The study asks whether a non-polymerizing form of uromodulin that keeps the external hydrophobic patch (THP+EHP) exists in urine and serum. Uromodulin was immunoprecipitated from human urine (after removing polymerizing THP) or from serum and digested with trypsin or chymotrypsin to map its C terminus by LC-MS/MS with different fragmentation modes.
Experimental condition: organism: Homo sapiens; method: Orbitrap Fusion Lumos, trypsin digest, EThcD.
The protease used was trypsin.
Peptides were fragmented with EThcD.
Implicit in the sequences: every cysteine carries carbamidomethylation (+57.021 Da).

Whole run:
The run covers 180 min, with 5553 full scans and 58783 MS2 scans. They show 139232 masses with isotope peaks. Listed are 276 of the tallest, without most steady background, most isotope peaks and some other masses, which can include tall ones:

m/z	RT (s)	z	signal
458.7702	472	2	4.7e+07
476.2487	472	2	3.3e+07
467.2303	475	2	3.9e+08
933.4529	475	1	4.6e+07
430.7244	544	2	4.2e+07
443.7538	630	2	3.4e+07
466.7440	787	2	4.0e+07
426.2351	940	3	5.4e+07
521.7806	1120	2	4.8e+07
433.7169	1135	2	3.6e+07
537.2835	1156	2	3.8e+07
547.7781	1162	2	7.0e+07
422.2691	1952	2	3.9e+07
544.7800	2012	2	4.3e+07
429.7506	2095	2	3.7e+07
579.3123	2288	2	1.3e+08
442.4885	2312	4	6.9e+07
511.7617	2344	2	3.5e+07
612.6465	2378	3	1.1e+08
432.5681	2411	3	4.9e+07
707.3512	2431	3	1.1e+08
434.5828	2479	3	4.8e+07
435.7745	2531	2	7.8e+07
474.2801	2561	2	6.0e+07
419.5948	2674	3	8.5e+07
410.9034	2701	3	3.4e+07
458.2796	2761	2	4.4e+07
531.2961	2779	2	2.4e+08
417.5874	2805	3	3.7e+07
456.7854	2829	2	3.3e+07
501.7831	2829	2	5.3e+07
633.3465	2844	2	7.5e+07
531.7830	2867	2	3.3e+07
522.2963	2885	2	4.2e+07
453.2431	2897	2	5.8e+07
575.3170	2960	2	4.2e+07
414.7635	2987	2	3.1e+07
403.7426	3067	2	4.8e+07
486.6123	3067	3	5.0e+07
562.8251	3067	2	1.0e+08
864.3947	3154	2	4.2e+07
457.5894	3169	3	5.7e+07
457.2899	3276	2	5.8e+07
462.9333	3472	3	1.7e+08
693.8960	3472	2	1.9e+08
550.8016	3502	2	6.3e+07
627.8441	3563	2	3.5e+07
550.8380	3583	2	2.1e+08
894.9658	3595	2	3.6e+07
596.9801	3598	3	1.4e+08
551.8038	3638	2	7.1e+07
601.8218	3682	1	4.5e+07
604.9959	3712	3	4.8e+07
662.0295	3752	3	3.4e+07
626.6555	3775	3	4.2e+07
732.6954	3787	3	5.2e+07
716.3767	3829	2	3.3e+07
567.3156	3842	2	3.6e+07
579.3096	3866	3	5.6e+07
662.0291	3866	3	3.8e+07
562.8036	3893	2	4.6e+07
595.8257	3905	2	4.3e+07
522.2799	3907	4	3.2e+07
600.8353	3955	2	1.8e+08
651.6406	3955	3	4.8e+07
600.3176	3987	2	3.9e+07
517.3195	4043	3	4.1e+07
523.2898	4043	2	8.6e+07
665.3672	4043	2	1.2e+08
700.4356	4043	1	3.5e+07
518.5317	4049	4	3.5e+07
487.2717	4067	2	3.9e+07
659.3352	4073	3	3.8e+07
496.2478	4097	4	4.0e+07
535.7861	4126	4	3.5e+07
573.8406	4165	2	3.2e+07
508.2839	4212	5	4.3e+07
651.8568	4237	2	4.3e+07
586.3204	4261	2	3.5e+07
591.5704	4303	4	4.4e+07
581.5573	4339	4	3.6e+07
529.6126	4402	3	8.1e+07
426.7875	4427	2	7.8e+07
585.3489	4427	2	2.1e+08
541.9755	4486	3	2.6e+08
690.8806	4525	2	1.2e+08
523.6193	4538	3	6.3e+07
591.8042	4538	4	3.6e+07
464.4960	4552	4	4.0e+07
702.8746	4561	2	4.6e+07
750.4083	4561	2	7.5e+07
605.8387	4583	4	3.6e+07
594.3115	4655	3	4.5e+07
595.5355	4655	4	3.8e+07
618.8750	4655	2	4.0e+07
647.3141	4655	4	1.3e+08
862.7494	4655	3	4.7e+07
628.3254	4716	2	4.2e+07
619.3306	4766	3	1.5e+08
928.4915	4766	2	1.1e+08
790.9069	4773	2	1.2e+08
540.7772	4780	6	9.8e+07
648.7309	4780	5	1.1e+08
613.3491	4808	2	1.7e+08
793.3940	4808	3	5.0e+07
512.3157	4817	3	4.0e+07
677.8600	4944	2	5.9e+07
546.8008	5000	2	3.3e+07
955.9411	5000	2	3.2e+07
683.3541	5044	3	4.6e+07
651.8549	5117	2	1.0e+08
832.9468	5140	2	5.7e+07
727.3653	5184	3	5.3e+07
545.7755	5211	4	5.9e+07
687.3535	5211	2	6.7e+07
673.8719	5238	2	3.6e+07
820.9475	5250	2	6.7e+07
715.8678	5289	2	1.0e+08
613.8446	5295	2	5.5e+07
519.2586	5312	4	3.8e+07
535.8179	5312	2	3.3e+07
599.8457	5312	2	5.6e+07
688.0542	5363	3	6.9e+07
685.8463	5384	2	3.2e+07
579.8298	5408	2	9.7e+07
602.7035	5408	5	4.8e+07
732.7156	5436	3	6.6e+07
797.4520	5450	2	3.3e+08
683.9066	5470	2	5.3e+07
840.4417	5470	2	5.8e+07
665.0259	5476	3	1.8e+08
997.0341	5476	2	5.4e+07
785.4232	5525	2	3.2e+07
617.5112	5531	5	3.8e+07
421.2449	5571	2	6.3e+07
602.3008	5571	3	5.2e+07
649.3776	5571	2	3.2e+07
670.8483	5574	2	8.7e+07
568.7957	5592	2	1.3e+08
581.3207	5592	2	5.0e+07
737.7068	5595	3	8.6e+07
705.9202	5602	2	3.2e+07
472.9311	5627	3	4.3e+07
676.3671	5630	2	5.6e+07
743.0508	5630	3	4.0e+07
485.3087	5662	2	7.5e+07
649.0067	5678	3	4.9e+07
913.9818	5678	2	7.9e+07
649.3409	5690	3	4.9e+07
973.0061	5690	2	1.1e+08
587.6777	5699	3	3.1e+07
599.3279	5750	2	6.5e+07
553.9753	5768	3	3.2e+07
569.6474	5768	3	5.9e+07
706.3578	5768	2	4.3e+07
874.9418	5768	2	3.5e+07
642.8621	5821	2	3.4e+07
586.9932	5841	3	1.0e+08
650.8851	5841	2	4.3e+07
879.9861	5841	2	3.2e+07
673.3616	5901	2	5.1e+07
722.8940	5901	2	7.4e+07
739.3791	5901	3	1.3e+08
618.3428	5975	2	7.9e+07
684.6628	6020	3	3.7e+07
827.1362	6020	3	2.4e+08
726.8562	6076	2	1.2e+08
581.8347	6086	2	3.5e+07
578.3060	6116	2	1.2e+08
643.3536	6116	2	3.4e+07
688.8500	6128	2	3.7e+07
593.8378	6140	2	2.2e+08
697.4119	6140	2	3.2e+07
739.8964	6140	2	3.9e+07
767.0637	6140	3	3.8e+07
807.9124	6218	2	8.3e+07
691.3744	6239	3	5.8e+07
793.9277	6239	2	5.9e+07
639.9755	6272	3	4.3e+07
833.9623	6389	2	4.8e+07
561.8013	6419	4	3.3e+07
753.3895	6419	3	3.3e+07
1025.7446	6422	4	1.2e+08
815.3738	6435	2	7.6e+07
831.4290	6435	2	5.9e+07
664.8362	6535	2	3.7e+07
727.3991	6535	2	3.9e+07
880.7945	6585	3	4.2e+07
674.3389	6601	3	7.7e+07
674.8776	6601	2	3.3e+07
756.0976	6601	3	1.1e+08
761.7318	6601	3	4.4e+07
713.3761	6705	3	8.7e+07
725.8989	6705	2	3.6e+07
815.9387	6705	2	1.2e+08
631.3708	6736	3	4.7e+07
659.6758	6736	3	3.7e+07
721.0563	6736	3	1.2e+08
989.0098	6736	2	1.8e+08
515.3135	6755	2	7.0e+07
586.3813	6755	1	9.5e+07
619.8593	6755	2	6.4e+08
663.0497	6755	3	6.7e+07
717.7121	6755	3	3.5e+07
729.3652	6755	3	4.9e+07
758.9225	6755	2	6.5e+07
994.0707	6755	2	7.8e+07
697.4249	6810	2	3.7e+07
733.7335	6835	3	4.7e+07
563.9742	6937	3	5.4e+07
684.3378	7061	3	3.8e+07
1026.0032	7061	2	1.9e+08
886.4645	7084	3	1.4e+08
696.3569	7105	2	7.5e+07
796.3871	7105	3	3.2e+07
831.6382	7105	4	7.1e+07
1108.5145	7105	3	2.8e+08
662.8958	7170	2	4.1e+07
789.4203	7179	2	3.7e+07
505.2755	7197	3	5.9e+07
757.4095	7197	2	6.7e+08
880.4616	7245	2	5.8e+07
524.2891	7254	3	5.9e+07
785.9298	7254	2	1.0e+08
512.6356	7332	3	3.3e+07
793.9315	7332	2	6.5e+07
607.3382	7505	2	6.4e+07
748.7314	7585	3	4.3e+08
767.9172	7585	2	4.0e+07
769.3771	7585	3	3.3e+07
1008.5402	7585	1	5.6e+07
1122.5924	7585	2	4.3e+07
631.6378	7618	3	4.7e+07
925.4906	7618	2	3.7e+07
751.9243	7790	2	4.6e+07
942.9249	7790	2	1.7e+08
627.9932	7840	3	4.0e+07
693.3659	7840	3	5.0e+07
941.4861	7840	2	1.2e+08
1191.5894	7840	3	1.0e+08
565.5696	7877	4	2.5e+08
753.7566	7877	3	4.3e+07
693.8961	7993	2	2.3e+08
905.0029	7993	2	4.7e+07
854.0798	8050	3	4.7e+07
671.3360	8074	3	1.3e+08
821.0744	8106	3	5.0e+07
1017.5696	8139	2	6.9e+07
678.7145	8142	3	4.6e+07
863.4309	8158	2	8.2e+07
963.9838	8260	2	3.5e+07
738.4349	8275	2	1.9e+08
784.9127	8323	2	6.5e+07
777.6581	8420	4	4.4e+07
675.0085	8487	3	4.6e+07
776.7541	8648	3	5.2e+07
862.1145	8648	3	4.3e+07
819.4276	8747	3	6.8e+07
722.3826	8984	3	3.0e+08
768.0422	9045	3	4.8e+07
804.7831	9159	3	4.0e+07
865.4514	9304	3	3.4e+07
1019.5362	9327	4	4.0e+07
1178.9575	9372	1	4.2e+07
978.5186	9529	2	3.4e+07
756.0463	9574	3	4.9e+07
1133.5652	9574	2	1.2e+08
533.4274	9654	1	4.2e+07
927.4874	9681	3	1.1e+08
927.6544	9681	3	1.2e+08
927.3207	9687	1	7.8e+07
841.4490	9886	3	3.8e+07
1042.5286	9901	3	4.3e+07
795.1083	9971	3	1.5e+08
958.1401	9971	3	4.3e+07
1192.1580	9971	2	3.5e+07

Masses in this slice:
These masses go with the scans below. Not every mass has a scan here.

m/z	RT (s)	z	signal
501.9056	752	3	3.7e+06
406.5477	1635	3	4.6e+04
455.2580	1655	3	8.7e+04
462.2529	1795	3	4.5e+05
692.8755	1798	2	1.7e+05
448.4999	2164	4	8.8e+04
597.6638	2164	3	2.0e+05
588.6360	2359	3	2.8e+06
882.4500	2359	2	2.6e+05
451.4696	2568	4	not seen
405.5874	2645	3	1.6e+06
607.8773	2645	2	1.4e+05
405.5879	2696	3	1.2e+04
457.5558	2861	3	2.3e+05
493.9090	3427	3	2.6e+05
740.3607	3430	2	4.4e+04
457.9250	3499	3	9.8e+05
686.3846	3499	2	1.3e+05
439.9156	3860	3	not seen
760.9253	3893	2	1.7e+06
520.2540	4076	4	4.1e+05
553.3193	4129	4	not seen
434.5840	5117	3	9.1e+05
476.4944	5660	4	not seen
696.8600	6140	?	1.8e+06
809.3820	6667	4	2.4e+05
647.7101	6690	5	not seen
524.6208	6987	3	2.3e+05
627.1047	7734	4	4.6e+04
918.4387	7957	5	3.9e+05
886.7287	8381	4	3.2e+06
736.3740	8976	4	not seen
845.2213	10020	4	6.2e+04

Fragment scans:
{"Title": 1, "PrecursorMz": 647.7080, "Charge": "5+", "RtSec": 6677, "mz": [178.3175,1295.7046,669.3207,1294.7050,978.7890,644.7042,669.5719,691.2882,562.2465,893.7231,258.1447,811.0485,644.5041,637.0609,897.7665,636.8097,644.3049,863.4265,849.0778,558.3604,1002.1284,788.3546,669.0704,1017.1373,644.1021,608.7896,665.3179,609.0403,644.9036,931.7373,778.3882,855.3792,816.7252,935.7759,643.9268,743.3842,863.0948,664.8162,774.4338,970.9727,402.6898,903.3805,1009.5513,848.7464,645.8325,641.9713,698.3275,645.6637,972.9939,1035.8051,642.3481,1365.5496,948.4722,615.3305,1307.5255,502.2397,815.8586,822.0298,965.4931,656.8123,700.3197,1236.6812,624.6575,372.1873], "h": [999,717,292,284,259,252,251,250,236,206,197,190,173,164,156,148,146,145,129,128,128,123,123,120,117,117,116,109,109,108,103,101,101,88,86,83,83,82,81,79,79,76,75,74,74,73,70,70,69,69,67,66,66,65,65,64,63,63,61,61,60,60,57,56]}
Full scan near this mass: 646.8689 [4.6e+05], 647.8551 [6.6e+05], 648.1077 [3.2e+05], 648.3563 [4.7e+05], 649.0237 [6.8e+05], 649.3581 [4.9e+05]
ID: ITLVNDTMMTHPIHLHGMWSDLEDENGK
Posterior probability: 99%
Peak identities: 402.6898 y7++, 558.3604 c5+, 562.2465 y5+, 624.6575 c16+++, 644.1021 precursor-H2O^5, 644.3049 precursor-NH3^5, 644.5041 precursor-NH3^5 iso1, 644.7042 precursor-NH3^5 iso2, 644.9036 precursor-NH3^5 iso3, 669.3207 b12-NH3++, 691.2882 y6+, 700.3197 z18+++, 774.4338 c7+, 778.3882 c20+++, 788.3546 z7+, 811.0485 b21+++, 815.8586 y14++, 816.7252 c21+++, 848.7464 b22+++, 849.0778 b22+++ iso1, 903.3805 z8+, 935.7759 c24+++, 978.7890 c25+++, 1002.1284 z26+++, 1035.8051 c27+++, 1307.5255 z11+

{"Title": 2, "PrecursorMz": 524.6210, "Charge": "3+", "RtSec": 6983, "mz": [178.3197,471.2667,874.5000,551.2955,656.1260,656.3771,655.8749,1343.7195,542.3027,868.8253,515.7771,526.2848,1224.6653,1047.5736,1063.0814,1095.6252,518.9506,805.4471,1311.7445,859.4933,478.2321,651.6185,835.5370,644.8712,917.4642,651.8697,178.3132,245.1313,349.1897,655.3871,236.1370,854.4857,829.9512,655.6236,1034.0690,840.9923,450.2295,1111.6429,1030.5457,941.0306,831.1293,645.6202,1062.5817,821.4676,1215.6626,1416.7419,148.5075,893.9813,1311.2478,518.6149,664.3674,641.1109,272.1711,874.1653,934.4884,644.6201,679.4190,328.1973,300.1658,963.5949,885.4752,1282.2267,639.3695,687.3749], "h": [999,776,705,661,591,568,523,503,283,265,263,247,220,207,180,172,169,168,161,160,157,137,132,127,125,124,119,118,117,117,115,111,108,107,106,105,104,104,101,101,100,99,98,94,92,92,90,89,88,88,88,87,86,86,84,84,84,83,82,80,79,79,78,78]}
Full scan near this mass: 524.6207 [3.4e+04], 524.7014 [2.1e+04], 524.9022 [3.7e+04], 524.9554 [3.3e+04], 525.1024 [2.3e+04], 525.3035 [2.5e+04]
ID: LMSEILTEIAPQAR
Posterior probability: 99%
Peak identities: 236.1370 y4++, 245.1313 b2+, 328.1973 y6++, 349.1897 c3+, 471.2667 y4+, 478.2321 c4+, 518.6149 precursor-H2O+++, 526.2848 z5+, 542.3027 y5+, 639.3695 z6+, 655.3871 y6+, 664.3674 y12++, 687.3749 b6+, 805.4471 c7+, 885.4752 y8+, 917.4642 b8+, 934.4884 c8+, 1030.5457 b9+, 1047.5736 c9+, 1095.6252 z10+, 1111.6429 y10+, 1215.6626 c11+, 1224.6653 z11+, 1343.7195 c12+

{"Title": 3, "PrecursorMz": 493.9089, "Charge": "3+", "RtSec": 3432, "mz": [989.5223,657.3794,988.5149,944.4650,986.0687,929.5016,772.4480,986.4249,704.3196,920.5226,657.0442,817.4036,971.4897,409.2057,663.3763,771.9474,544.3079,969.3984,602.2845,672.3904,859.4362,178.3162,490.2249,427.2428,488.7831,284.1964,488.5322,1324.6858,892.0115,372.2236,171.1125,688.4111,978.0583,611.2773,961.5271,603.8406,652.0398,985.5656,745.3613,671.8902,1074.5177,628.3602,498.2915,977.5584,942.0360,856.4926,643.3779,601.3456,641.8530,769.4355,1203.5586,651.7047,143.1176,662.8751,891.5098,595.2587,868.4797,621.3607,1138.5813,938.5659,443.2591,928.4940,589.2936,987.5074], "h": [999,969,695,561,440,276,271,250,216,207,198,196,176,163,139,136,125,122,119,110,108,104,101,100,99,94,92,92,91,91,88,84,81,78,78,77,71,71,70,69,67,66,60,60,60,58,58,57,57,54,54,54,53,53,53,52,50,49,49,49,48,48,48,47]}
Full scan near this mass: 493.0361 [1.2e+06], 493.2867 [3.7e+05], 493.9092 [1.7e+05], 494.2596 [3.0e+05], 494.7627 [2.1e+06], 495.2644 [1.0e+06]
ID: YLEANHTLDEFK
Posterior probability: 90%
Peak identities: 602.2845 y10++, 745.3613 c6+, 1074.5177 y9+, 1203.5586 y10+

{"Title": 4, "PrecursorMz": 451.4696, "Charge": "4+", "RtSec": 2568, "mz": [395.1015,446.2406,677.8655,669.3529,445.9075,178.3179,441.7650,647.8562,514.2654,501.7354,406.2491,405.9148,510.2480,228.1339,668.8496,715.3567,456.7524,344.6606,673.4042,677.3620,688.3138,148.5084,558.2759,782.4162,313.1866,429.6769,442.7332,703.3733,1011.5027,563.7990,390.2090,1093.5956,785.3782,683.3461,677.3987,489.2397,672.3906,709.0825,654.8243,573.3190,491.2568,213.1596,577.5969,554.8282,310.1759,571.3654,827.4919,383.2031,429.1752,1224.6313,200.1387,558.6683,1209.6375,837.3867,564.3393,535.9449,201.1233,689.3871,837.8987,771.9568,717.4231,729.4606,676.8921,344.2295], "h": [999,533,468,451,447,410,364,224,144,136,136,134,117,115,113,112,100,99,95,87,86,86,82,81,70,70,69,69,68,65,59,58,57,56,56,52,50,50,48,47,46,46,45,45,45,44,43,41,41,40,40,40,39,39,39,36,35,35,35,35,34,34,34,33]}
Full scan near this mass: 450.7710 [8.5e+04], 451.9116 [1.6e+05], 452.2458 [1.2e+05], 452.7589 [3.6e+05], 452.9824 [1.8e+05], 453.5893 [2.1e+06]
ID: HLDEHLEQLPAEDEK
Posterior probability: 75%
Next best: HLDEHLEQIPAEDEK 10%
The I/L forms fit the peaks equally well.
Peak identities (best match): 344.6606 y6++, 383.2031 c3+, 501.7354 b8++, 510.2480 c8++, 558.2759 b9++, 654.8243 y11++, 688.3138 y6+, 715.3567 c12++, 785.3782 z7+, 837.3867 c14++

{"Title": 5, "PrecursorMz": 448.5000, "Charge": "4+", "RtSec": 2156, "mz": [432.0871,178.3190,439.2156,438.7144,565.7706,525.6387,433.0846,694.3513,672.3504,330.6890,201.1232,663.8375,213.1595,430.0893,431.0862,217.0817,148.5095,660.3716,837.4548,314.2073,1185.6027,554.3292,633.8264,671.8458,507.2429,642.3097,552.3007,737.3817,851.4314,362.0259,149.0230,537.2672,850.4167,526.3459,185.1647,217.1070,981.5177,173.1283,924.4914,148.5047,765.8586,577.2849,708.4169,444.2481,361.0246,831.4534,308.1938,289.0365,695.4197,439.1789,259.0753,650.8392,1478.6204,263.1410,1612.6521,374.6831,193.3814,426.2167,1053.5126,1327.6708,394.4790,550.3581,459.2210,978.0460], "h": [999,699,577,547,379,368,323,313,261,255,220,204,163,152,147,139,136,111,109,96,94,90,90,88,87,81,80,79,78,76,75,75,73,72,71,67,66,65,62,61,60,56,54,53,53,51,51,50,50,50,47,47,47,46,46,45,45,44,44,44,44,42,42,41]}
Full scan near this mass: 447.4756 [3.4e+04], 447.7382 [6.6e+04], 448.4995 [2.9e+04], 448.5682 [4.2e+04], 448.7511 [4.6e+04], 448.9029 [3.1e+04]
ID: TDPQGVVHNSTLKPIGK
Posterior probability: 90%
Peak identities: 217.0817 b2+, 394.4790 y15++++, 426.2167 c8++, 444.2481 precursor-NH3++++, 459.2210 c4+, 525.6387 y15+++, 526.3459 z5+, 577.2849 c11++, 633.8264 c12++, 831.4534 c16++, 837.4548 z16++, 851.4314 c8+

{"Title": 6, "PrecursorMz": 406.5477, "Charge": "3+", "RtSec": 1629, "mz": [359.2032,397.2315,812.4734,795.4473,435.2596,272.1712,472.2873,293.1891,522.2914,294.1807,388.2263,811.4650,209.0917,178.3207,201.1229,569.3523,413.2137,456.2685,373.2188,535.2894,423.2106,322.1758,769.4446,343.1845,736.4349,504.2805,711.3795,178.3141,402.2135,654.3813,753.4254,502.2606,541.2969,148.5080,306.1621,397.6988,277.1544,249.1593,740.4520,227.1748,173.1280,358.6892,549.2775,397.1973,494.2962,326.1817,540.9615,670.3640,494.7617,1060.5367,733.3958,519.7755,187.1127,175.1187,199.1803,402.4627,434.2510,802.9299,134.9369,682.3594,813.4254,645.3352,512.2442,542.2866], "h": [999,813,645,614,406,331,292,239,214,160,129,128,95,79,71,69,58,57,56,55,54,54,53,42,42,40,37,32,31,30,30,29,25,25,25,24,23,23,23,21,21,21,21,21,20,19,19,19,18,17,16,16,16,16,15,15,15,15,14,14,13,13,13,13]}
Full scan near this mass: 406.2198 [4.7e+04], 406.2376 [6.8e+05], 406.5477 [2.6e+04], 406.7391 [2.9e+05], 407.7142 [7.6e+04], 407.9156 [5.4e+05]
ID: YRPDLAEPTR
Posterior probability: 90%
Peak identities: 175.1187 y1+, 187.1127 y3++, 358.6892 b6++, 373.2188 y3+, 423.2106 b7++, 434.2510 c3+, 502.2606 y4+, 519.7755 z9++, 549.2775 c4+, 645.3352 b5+, 670.3640 z6+, 733.3958 c6+, 1060.5367 c9+

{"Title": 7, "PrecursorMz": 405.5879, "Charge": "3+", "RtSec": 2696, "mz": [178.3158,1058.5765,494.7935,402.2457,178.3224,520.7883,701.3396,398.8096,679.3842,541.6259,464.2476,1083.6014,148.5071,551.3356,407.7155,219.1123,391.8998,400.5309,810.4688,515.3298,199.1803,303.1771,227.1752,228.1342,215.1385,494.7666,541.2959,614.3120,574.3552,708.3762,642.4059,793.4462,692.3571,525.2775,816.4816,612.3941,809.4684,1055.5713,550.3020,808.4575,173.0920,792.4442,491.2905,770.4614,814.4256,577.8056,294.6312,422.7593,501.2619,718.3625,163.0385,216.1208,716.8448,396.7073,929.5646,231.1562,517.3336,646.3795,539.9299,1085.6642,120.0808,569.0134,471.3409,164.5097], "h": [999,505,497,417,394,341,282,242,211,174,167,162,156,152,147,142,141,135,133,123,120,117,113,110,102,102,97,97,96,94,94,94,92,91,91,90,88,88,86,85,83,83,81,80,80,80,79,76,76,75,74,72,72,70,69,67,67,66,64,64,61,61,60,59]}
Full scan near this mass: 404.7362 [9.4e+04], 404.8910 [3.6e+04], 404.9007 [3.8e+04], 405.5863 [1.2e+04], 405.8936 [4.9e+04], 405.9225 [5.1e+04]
ID: IITTAGEILRK
Posterior probability: 99%
Peak identities: 199.1803 a2+, 227.1752 b2+, 494.7935 y9++, 517.3336 c5+, 551.3356 y10++, 574.3552 c6+, 642.4059 z5+, 770.4614 z7+, 816.4816 c8+, 929.5646 c9+, 1085.6642 c10+

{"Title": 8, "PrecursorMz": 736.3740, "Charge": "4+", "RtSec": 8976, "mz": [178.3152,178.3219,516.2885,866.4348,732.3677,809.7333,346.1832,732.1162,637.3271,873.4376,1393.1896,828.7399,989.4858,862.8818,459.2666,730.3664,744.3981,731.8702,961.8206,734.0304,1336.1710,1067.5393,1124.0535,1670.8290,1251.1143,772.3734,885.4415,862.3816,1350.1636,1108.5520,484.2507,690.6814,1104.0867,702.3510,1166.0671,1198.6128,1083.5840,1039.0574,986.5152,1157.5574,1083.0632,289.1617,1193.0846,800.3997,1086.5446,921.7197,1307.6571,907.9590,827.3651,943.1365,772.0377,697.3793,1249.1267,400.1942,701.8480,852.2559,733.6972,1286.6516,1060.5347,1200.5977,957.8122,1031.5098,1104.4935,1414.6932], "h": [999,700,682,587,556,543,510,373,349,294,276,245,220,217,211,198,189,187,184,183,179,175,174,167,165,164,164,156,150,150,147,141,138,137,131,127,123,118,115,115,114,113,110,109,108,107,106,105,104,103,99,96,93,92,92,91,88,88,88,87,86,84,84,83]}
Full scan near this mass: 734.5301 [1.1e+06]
ID: VQAMLHEYRQETIEDLLEDIGLGNR
Posterior probability: 99%
Peak identities: 289.1617 y2+, 346.1832 y3+, 459.2666 y4+, 516.2885 y5+, 637.3271 c10++, 690.6814 b17+++, 697.3793 c6+, 701.8480 c11++, 702.3510 c11++ iso1, 731.8702 precursor-H2O++++, 732.1162 precursor-NH3++++, 732.3677 precursor-NH3++++ iso1, 733.6972 b18+++, 734.0304 b18+++ iso1, 744.3981 y7+, 772.0377 b19+++, 772.3734 b19+++ iso1, 800.3997 b13++, 809.7333 b20+++, 828.7399 b21+++, 866.4348 b22+++, 873.4376 y8+, 885.4415 b23+++, 907.9590 y16++, 943.1365 z24+++, 989.4858 c8+, 1067.5393 y18++, 1083.5840 z10+, 1108.5520 c18++, 1124.0535 z19++, 1157.5574 b19++, 1166.0671 c19++, 1198.6128 z11+, 1200.5977 y20++, 1249.1267 z21++, 1251.1143 c21++, 1307.6571 c22++, 1336.1710 c23++, 1350.1636 z23++, 1393.1896 c24++, 1670.8290 z15+

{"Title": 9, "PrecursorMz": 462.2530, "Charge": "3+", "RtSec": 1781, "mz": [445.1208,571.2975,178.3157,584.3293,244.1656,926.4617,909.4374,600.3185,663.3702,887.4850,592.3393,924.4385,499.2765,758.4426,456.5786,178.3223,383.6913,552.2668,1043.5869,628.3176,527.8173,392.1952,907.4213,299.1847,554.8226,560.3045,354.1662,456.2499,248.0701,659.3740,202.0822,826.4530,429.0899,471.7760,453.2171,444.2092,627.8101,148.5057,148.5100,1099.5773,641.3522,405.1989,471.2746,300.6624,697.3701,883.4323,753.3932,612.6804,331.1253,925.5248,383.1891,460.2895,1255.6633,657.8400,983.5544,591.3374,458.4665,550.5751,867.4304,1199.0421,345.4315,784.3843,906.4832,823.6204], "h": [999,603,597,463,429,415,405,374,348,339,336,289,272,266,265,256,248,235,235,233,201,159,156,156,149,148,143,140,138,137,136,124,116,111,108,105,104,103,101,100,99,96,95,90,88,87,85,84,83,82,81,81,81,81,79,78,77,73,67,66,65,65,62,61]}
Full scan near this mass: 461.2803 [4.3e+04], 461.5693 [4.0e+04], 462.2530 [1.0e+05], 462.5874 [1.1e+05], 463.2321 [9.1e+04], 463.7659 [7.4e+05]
ID: SNEIVVVERDPK
Posterior probability: 99%
Peak identities: 202.0822 b2+, 244.1656 y2+, 331.1253 b3+, 444.2092 b4+, 456.2499 precursor-H2O+++, 456.5786 precursor-NH3+++, 471.2746 y8++, 471.7760 y8++ iso1, 499.2765 z4+, 527.8173 y9++, 560.3045 c5+, 571.2975 b10++, 584.3293 z10++, 592.3393 y10++, 628.3176 z5+, 641.3522 z11++, 659.3740 c6+, 758.4426 c7+, 826.4530 z7+, 887.4850 c8+, 925.5248 z8+, 1043.5869 c9+, 1255.6633 c11+

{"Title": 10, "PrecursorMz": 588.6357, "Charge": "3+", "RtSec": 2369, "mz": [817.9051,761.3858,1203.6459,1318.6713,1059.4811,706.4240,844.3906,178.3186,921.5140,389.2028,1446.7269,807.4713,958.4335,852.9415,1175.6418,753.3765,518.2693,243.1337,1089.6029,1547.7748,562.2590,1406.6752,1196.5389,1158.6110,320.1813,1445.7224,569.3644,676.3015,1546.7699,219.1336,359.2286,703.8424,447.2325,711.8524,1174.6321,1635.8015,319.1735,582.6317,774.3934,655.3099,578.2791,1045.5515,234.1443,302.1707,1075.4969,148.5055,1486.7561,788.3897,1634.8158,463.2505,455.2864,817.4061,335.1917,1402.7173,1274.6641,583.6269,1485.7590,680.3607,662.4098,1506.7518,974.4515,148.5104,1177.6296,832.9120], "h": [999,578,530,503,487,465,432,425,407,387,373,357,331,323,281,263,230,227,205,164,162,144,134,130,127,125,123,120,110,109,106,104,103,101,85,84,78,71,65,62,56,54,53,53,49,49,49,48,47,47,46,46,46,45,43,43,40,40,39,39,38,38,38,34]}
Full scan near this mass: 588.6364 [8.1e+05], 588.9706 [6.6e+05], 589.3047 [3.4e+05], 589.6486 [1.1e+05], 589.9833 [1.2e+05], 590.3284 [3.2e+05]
ID: LEVIPHTNAPNDQTSK
Posterior probability: 99%
Peak identities: 219.1336 z2+H+, 234.1443 y2+, 243.1337 b2+, 319.1735 z3+, 320.1813 z3+H+, 335.1917 y3+, 359.2286 c3+, 447.2325 z4+, 455.2864 b4+, 463.2505 y4+, 562.2590 z5+, 569.3644 c5+, 578.2791 y5+, 582.6317 precursor-H2O+++, 655.3099 y12++, 676.3015 z6+, 703.8424 z13++, 706.4240 c6+, 711.8524 y13++, 753.3765 z14++, 761.3858 y14++, 774.3934 c14++, 807.4713 c7+, 817.9051 c15++, 844.3906 z8+, 921.5140 c8+, 958.4335 z9+, 974.4515 y9+, 1059.4811 z10+, 1075.4969 y10+, 1089.6029 c10+, 1196.5389 z11+, 1203.6459 c11+, 1318.6713 c12+, 1406.6752 z13+, 1445.7224 c13-H+, 1446.7269 c13+, 1506.7518 z14+H+, 1546.7699 c14-H+, 1547.7748 c14+, 1634.8158 c15+, 1635.8015 z15+H+

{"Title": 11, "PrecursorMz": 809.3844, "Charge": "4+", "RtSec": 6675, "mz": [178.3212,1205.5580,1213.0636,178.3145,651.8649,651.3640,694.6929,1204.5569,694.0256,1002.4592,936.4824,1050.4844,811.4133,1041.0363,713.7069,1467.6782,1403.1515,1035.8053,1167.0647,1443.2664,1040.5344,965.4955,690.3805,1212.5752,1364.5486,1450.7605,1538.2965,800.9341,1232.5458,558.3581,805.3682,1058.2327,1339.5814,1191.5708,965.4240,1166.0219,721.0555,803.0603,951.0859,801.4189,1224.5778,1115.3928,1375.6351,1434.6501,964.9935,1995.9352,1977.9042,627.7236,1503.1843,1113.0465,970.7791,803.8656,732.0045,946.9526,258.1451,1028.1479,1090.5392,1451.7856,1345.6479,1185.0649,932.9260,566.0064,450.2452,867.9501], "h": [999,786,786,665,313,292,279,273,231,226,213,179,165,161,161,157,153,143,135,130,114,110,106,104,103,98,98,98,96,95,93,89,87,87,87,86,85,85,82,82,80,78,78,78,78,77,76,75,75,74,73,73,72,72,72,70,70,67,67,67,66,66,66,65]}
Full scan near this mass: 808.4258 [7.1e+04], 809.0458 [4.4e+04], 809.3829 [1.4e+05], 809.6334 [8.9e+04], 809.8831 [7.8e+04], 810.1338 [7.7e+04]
ID: ITLVNDTMMTHPIHLHGMWSDLEDENGK
Posterior probability: 99%
Peak identities: 558.3581 c5+, 811.4133 c14++, 867.9501 c15++, 932.9260 z16++, 936.4824 c16++, 964.9935 c17++, 965.4955 c17++ iso1, 1002.4592 b9-NH3+, 1035.8053 c27+++, 1166.0219 z20++, 1167.0647 c20++, 1224.5778 c21++, 1339.5814 z23++, 1345.6479 c23++, 1364.5486 z12+, 1403.1515 c24++, 1467.6782 c25++, 1977.9042 y17+

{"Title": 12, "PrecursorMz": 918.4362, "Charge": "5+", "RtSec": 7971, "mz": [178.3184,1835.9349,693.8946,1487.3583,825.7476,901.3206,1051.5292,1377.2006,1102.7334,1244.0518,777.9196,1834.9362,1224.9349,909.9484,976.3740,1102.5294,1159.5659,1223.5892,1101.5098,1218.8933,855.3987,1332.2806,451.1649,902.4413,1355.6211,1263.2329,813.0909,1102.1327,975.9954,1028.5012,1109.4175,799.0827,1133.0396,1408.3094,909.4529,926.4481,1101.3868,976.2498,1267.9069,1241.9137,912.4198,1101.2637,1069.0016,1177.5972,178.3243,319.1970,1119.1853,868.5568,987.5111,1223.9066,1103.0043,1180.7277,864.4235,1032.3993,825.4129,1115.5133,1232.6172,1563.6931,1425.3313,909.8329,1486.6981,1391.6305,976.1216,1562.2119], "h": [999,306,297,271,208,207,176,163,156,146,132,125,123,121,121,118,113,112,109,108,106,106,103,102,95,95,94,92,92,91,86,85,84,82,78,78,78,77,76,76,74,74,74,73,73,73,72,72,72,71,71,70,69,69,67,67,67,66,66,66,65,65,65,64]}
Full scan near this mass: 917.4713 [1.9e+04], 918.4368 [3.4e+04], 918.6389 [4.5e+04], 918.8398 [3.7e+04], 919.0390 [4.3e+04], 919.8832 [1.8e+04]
ID: unknown

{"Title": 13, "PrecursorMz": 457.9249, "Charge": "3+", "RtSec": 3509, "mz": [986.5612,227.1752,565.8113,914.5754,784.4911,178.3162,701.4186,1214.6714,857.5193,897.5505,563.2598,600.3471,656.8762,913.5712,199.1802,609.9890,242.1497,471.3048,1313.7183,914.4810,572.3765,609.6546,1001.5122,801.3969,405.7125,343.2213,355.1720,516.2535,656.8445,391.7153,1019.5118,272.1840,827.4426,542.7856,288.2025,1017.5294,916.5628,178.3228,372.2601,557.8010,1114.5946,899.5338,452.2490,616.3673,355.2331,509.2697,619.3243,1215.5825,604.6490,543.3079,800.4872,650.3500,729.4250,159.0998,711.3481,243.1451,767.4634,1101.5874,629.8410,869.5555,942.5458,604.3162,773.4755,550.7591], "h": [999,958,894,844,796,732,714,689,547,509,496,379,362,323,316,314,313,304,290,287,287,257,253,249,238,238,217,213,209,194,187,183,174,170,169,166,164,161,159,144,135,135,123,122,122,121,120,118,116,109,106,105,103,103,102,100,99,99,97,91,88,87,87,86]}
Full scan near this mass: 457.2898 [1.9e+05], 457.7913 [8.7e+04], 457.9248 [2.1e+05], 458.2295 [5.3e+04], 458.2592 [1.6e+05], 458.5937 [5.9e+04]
ID: LQLSLEREDIR
Posterior probability: 99%
Peak identities: 159.0998 z1+, 242.1497 b2+, 272.1840 z2+, 288.2025 y2+, 355.2331 b3+, 372.2601 c3+, 452.2490 precursor-NH3+++, 509.2697 y8++, 516.2535 z4+, 542.7856 b9++, 557.8010 z9++, 565.8113 y9++, 572.3765 c5+, 629.8410 y10++, 701.4186 c6+, 801.3969 z6+, 857.5193 c7+, 914.4810 z7+, 986.5612 c8+, 1001.5122 z8+, 1017.5294 y8+, 1101.5874 c9+, 1114.5946 z9+, 1214.6714 c10+

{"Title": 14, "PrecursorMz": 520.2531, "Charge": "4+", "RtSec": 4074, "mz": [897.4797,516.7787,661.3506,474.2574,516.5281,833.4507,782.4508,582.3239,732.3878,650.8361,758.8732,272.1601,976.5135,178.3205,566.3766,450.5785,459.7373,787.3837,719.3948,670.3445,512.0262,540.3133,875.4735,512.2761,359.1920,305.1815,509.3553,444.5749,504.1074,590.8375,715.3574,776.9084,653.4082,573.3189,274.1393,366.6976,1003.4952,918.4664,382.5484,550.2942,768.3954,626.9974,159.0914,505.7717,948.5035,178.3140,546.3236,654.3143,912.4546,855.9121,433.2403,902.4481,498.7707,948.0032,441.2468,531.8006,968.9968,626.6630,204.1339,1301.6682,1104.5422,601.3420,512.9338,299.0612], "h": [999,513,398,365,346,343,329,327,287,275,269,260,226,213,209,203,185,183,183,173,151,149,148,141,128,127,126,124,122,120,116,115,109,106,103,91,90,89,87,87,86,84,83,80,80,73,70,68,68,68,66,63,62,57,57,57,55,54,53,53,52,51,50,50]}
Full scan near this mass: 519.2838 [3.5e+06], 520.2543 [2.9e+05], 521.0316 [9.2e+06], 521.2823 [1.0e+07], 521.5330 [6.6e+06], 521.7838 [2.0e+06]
ID: unknown
A peptide near this m/z would explain some peaks: KLLHGSEVPTTWADLQTGK, 4+, precursor 521.03. Ions: 204.1339 y2+, 305.1815 y3+, 433.2403 y4+, 546.3236 y5+, 661.3506 y6+, 732.3878 y7+, 918.4664 y8+

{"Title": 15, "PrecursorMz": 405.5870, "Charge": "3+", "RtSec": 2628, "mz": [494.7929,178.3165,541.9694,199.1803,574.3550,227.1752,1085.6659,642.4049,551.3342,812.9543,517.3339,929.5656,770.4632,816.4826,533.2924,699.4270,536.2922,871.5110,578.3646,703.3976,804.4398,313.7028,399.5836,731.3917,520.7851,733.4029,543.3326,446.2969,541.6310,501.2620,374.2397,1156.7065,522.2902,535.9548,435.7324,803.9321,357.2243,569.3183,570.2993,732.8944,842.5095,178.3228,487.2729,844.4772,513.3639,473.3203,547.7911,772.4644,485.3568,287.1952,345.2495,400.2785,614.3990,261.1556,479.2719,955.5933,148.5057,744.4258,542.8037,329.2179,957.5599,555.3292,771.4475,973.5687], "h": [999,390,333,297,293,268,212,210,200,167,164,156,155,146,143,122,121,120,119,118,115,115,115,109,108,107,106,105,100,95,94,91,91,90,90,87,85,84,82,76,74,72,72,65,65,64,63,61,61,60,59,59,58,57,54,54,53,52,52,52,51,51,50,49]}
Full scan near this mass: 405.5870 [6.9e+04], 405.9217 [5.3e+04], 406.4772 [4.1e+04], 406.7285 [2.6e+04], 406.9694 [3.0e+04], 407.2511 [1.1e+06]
Same precursor as scan 7. The peaks in common include scan 7's c6+, c8+, c9+, c10+, y9++, y10++, z5+ and z7+.
ID: IITTAGEILRK
Posterior probability: 99%
Peak identities: 199.1803 a2+, 227.1752 b2+, 287.1952 z2+, 345.2495 c3+, 399.5836 precursor-H2O+++, 400.2785 z3+, 446.2969 c4+, 494.7929 y9++, 513.3639 z4+, 517.3339 c5+, 543.3326 c10++, 551.3342 y10++, 574.3550 c6+, 642.4049 z5+, 699.4270 z6+, 703.3976 c7+, 770.4632 z7+, 816.4826 c8+, 871.5110 z8+, 929.5656 c9+, 973.5687 z9+H+, 1085.6659 c10+

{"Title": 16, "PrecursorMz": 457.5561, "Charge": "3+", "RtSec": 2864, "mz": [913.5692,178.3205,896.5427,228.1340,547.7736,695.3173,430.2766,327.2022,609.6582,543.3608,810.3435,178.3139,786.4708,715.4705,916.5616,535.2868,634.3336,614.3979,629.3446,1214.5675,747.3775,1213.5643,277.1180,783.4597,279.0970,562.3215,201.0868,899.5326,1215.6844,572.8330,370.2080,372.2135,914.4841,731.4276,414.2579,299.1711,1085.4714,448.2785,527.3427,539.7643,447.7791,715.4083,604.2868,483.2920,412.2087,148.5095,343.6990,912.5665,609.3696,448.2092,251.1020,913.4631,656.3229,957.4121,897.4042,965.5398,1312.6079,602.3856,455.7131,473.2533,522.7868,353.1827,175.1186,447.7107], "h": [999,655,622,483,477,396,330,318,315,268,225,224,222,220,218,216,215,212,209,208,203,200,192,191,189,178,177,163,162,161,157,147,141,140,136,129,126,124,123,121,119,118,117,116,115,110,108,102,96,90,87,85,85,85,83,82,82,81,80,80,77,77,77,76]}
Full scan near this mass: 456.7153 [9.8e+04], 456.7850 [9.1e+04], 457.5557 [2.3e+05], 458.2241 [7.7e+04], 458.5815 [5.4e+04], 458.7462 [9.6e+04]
ID: FEALGCDFQKR
Posterior probability: 99%
Peak identities: 175.1186 y1+, 277.1180 b2+, 455.7131 y7++, 535.2868 c5+, 539.7643 z9++, 547.7736 y9++, 562.3215 z4+, 604.2868 z10++, 695.3173 c6+, 810.3435 c7+, 957.4121 c8+, 1085.4714 c9+, 1213.5643 c10+, 1214.5675 c10+ iso1

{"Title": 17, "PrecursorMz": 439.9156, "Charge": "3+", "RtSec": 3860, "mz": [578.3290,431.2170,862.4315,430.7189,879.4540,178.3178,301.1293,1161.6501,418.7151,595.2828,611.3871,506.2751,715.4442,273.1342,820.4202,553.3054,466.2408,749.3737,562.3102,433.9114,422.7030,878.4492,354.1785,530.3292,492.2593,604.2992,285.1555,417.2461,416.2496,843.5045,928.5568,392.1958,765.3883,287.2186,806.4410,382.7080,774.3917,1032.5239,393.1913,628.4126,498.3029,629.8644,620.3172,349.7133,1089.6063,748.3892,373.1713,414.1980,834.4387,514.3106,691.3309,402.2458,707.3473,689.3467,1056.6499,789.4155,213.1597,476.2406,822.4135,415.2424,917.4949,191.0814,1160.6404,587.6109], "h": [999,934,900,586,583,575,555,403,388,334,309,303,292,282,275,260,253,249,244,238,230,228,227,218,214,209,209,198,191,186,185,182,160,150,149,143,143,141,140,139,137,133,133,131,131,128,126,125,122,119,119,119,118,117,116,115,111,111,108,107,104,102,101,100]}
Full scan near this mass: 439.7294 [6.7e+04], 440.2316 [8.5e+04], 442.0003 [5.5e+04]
ID: RLDLLSQVM(ox)AR
Posterior probability: 99%
Peak identities: 287.2186 c2+, 349.7133 b6++, 354.1785 y6++, 393.1913 y3+, 402.2458 c3+, 433.9114 precursor-H2O+++, 476.2406 z4+, 492.2593 y4+, 498.3029 b4+, 604.2992 z5+, 611.3871 b5+, 620.3172 y5+, 628.4126 c5+, 691.3309 z6+, 707.3473 y6+, 715.4442 c6+, 843.5045 c7+, 917.4949 z8+, 1032.5239 z9+, 1089.6063 c9+, 1160.6404 c10+

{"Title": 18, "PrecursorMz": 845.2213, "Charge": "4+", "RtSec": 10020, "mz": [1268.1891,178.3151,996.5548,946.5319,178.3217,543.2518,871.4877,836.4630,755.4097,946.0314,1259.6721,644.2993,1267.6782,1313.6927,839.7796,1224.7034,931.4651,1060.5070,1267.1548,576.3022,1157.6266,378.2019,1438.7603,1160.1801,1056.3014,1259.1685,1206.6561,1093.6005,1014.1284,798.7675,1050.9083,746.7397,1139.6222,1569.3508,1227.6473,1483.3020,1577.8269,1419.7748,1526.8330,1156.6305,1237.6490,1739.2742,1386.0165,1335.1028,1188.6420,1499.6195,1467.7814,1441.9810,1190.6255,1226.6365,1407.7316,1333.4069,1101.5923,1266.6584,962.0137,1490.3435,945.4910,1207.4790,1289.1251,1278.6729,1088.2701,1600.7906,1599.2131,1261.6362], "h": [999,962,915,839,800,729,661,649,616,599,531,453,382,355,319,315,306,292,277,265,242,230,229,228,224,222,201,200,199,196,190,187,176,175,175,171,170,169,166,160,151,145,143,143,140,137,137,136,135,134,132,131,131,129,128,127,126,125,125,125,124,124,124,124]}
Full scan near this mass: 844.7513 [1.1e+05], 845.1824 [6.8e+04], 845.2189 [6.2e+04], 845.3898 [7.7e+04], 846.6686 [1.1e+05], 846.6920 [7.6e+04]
ID: VNNGEMLGVEDVKEILAVTLLGVIPESQAVLK
Posterior probability: 60%
Next best: anything else 40%
Peak identities: 871.4877 y8+, 931.4651 c9+, 1060.5070 c10+, 1088.2701 z31+++, 1093.6005 y31+++, 1156.6305 c22++, 1160.1801 z22++, 1188.6420 b23-H2O++, 1224.7034 z23++, 1483.3020 c28++

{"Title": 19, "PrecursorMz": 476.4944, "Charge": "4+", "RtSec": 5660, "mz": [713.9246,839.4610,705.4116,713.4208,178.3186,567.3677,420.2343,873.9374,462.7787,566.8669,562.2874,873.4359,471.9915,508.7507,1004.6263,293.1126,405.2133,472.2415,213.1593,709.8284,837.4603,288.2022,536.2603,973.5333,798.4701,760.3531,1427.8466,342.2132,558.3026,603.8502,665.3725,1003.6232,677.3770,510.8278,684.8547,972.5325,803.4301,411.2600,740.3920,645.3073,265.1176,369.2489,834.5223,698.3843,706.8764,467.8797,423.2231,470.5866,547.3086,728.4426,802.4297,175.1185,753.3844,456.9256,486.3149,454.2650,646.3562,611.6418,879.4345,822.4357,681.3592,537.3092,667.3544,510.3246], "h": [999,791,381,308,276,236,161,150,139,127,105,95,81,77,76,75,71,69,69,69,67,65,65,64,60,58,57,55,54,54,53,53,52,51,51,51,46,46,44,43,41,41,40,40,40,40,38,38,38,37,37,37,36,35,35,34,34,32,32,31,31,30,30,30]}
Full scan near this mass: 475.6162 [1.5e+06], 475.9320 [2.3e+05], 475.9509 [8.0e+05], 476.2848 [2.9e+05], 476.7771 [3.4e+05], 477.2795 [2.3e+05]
ID: AFYHITEHCLETLLR
Posterior probability: 99%
Peak identities: 175.1185 y1+, 288.2022 y2+, 467.8797 b11+++, 471.9915 precursor-H2O++++, 472.2415 precursor-H2O++++ iso1, 486.3149 z4+, 508.7507 c8++, 536.2603 c4+, 562.2874 y13+++, 645.3073 c10++, 684.8547 z11++, 709.8284 c11++, 728.4426 z6+, 753.3844 z12++, 760.3531 c12++, 873.4359 c14++, 873.9374 c14++ iso1, 879.4345 c7+

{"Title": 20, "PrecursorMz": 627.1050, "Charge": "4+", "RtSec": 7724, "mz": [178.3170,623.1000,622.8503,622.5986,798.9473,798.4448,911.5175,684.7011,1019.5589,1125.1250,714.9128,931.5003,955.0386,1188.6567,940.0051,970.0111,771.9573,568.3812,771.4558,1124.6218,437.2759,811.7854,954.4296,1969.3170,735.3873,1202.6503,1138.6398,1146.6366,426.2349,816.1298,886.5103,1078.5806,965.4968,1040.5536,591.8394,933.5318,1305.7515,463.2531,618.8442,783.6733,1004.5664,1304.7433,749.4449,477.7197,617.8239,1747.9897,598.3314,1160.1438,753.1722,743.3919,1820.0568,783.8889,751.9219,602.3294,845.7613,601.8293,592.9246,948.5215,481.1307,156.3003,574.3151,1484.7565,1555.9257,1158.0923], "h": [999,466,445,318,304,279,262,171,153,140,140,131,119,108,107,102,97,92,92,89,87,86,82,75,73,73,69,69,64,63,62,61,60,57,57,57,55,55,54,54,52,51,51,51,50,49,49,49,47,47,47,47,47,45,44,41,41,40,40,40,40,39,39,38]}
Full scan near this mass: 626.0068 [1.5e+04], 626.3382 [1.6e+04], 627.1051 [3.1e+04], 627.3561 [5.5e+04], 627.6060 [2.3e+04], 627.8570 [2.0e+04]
ID: QILVPDVEHPGLLIMVHELPAGK
Posterior probability: 99%
Peak identities: 437.2759 b4-NH3+, 568.3812 c5+, 598.3314 z6+, 601.8293 c11++, 602.3294 c11++ iso1, 622.5986 precursor-H2O++++, 622.8503 precursor-NH3++++, 623.1000 precursor-NH3++++ iso1, 684.7011 y19+++, 714.9128 c13++, 735.3873 z7+, 771.4558 c14++, 771.9573 c14++ iso1, 798.4448 z15++, 798.9473 z15++ iso1, 886.5103 c16++, 911.5175 c8+, 955.0386 c17++, 965.4968 z9+, 970.0111 z18++, 1019.5589 c18++, 1078.5806 z10+, 1124.6218 c20++, 1125.1250 c20++ iso1, 1160.1438 c21++, 1188.6567 c22++, 1202.6503 c11+, 1304.7433 z12+, 1305.7515 z12+H+

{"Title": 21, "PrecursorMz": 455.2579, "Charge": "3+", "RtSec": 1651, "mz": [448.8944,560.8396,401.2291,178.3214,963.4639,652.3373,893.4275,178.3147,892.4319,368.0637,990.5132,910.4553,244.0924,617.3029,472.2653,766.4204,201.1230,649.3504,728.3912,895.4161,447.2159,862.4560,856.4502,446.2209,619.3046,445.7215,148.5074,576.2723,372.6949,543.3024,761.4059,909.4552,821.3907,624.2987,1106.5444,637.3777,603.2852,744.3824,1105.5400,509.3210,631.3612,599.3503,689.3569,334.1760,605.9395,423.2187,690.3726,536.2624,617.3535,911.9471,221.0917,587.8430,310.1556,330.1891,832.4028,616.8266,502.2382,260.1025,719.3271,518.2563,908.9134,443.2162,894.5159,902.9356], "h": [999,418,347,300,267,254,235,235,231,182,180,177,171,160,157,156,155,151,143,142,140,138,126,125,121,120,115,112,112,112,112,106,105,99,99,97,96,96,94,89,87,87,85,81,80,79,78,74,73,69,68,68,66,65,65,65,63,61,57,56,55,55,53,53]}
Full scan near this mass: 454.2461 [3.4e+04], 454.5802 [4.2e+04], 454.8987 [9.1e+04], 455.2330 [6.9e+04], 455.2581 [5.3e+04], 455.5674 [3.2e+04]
ID: NEPLKEQAPPLK
Posterior probability: 99%
Peak identities: 244.0924 b2+, 447.2159 b8-NH3++, 509.3210 z5+, 560.8396 y10++, 599.3503 c5+, 617.3535 z11++, 637.3777 z6+, 728.3912 c6+, 766.4204 z7+, 856.4502 c7+, 893.4275 b8-NH3+, 894.5159 z8+, 910.4553 b8+

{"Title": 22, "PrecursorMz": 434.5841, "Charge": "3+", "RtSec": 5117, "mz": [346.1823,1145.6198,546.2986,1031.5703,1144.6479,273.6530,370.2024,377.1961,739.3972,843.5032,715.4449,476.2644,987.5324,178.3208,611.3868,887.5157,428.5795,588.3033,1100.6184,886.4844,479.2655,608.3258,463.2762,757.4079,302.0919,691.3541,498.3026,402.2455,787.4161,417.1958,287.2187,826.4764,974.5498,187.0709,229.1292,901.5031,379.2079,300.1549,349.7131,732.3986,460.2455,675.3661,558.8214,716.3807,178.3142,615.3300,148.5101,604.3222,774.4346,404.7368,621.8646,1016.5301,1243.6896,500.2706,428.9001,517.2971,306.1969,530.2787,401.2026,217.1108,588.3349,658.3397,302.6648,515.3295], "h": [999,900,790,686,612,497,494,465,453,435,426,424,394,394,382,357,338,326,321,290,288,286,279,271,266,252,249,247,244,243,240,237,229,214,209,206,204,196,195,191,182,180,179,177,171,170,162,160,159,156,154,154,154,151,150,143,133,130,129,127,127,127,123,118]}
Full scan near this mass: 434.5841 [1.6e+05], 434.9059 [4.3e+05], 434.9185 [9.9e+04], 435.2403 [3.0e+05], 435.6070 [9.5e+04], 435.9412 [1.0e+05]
Compared with scan 17, the neutral mass is about 15.99 Da lighter. The peaks in common include that scan's b4+, b5+, b6++, c2+, c3+, c6+ and c7+. Moved by the same mass: scan 17's c10+ to 1144.6479, y3+ to 377.1961, y4+ to 476.2644, y5+ to 604.3222, y6+ to 691.3541.
ID: RLDLLSQVMAR
Posterior probability: 99%
Peak identities: 229.1292 y2-NH3+, 287.2187 c2+, 302.6648 y5++, 306.1969 b5++, 346.1823 y6++, 349.7131 b6++, 377.1961 y3+, 402.2455 c3+, 404.7368 b7-H2O++, 428.5795 precursor-H2O+++, 460.2455 z4+, 463.2762 b8++, 476.2644 y4+, 498.3026 b4+, 515.3295 c4+, 588.3033 z5+, 604.3222 y5+, 611.3868 b5+, 691.3541 y6+, 715.4449 c6+, 787.4161 y7-NH3+, 826.4764 b7+, 843.5032 c7+, 901.5031 z8+, 1016.5301 z9+, 1144.6479 c10+
Apparently also in the isolation window: ADLTVASVLSGNR, 3+, precursor 434.91. Ions: 187.0709 b2+, 300.1549 b3+, 401.2026 b4+, 500.2706 b5+, 546.2986 y5+, 658.3397 b7+, 732.3986 y7+, 757.4079 b8+

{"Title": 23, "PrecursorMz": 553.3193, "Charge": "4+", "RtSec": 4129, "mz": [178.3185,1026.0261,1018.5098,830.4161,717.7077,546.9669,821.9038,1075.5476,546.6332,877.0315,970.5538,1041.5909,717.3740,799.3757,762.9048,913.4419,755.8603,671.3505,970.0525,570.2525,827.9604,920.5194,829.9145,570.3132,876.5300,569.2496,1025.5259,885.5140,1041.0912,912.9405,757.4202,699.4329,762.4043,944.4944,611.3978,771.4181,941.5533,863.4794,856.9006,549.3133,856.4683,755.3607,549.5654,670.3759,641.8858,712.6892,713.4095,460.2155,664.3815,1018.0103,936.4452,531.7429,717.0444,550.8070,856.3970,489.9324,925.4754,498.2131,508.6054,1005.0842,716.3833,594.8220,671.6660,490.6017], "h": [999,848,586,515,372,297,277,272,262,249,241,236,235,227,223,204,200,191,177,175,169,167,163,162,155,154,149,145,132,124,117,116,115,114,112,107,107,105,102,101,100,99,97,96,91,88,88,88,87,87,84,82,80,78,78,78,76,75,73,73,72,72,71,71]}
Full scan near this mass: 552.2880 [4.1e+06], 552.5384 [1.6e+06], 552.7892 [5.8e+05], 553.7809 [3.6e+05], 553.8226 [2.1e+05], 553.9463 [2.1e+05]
ID: QGQEVVVKDGYIPLPAKVAAK
Posterior probability: 90%
Peak identities: 460.2155 c4+, 757.4202 c7+, 856.4683 c16++, 876.5300 z17++, 877.0315 z17++ iso1, 885.5140 c8+, 920.5194 c17++, 970.0525 c18++, 970.5538 c18++ iso1, 1005.0842 z19++, 1041.0912 c20++, 1041.5909 y20++

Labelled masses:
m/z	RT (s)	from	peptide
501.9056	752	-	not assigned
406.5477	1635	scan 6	YRPDLAEPTR
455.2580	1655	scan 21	NEPLKEQAPPLK
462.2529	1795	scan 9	SNEIVVVERDPK
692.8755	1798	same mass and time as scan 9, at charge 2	SNEIVVVERDPK
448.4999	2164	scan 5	TDPQGVVHNSTLKPIGK
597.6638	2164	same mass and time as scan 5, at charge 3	TDPQGVVHNSTLKPIGK
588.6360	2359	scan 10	LEVIPHTNAPNDQTSK
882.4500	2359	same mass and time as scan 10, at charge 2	LEVIPHTNAPNDQTSK
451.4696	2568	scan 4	HLDEHLEQLPAEDEK (I or L uncertain)
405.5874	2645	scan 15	IITTAGEILRK
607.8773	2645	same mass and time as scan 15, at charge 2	IITTAGEILRK
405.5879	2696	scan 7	IITTAGEILRK
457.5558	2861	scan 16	FEALGCDFQKR
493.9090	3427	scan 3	YLEANHTLDEFK
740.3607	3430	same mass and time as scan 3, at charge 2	YLEANHTLDEFK
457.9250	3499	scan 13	LQLSLEREDIR
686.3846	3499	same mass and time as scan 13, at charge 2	LQLSLEREDIR
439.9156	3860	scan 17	RLDLLSQVM(ox)AR
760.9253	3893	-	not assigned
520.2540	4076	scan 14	not assigned
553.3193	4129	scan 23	QGQEVVVKDGYIPLPAKVAAK
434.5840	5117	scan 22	RLDLLSQVMAR
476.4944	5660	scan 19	AFYHITEHCLETLLR
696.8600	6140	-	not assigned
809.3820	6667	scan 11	ITLVNDTMMTHPIHLHGMWSDLEDENGK
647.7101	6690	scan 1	ITLVNDTMMTHPIHLHGMWSDLEDENGK
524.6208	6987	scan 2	LMSEILTEIAPQAR
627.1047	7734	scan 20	QILVPDVEHPGLLIMVHELPAGK
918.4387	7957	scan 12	not assigned
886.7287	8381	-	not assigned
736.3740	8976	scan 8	VQAMLHEYRQETIEDLLEDIGLGNR
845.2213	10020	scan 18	VNNGEMLGVEDVKEILAVTLLGVIPESQAVLK (uncertain)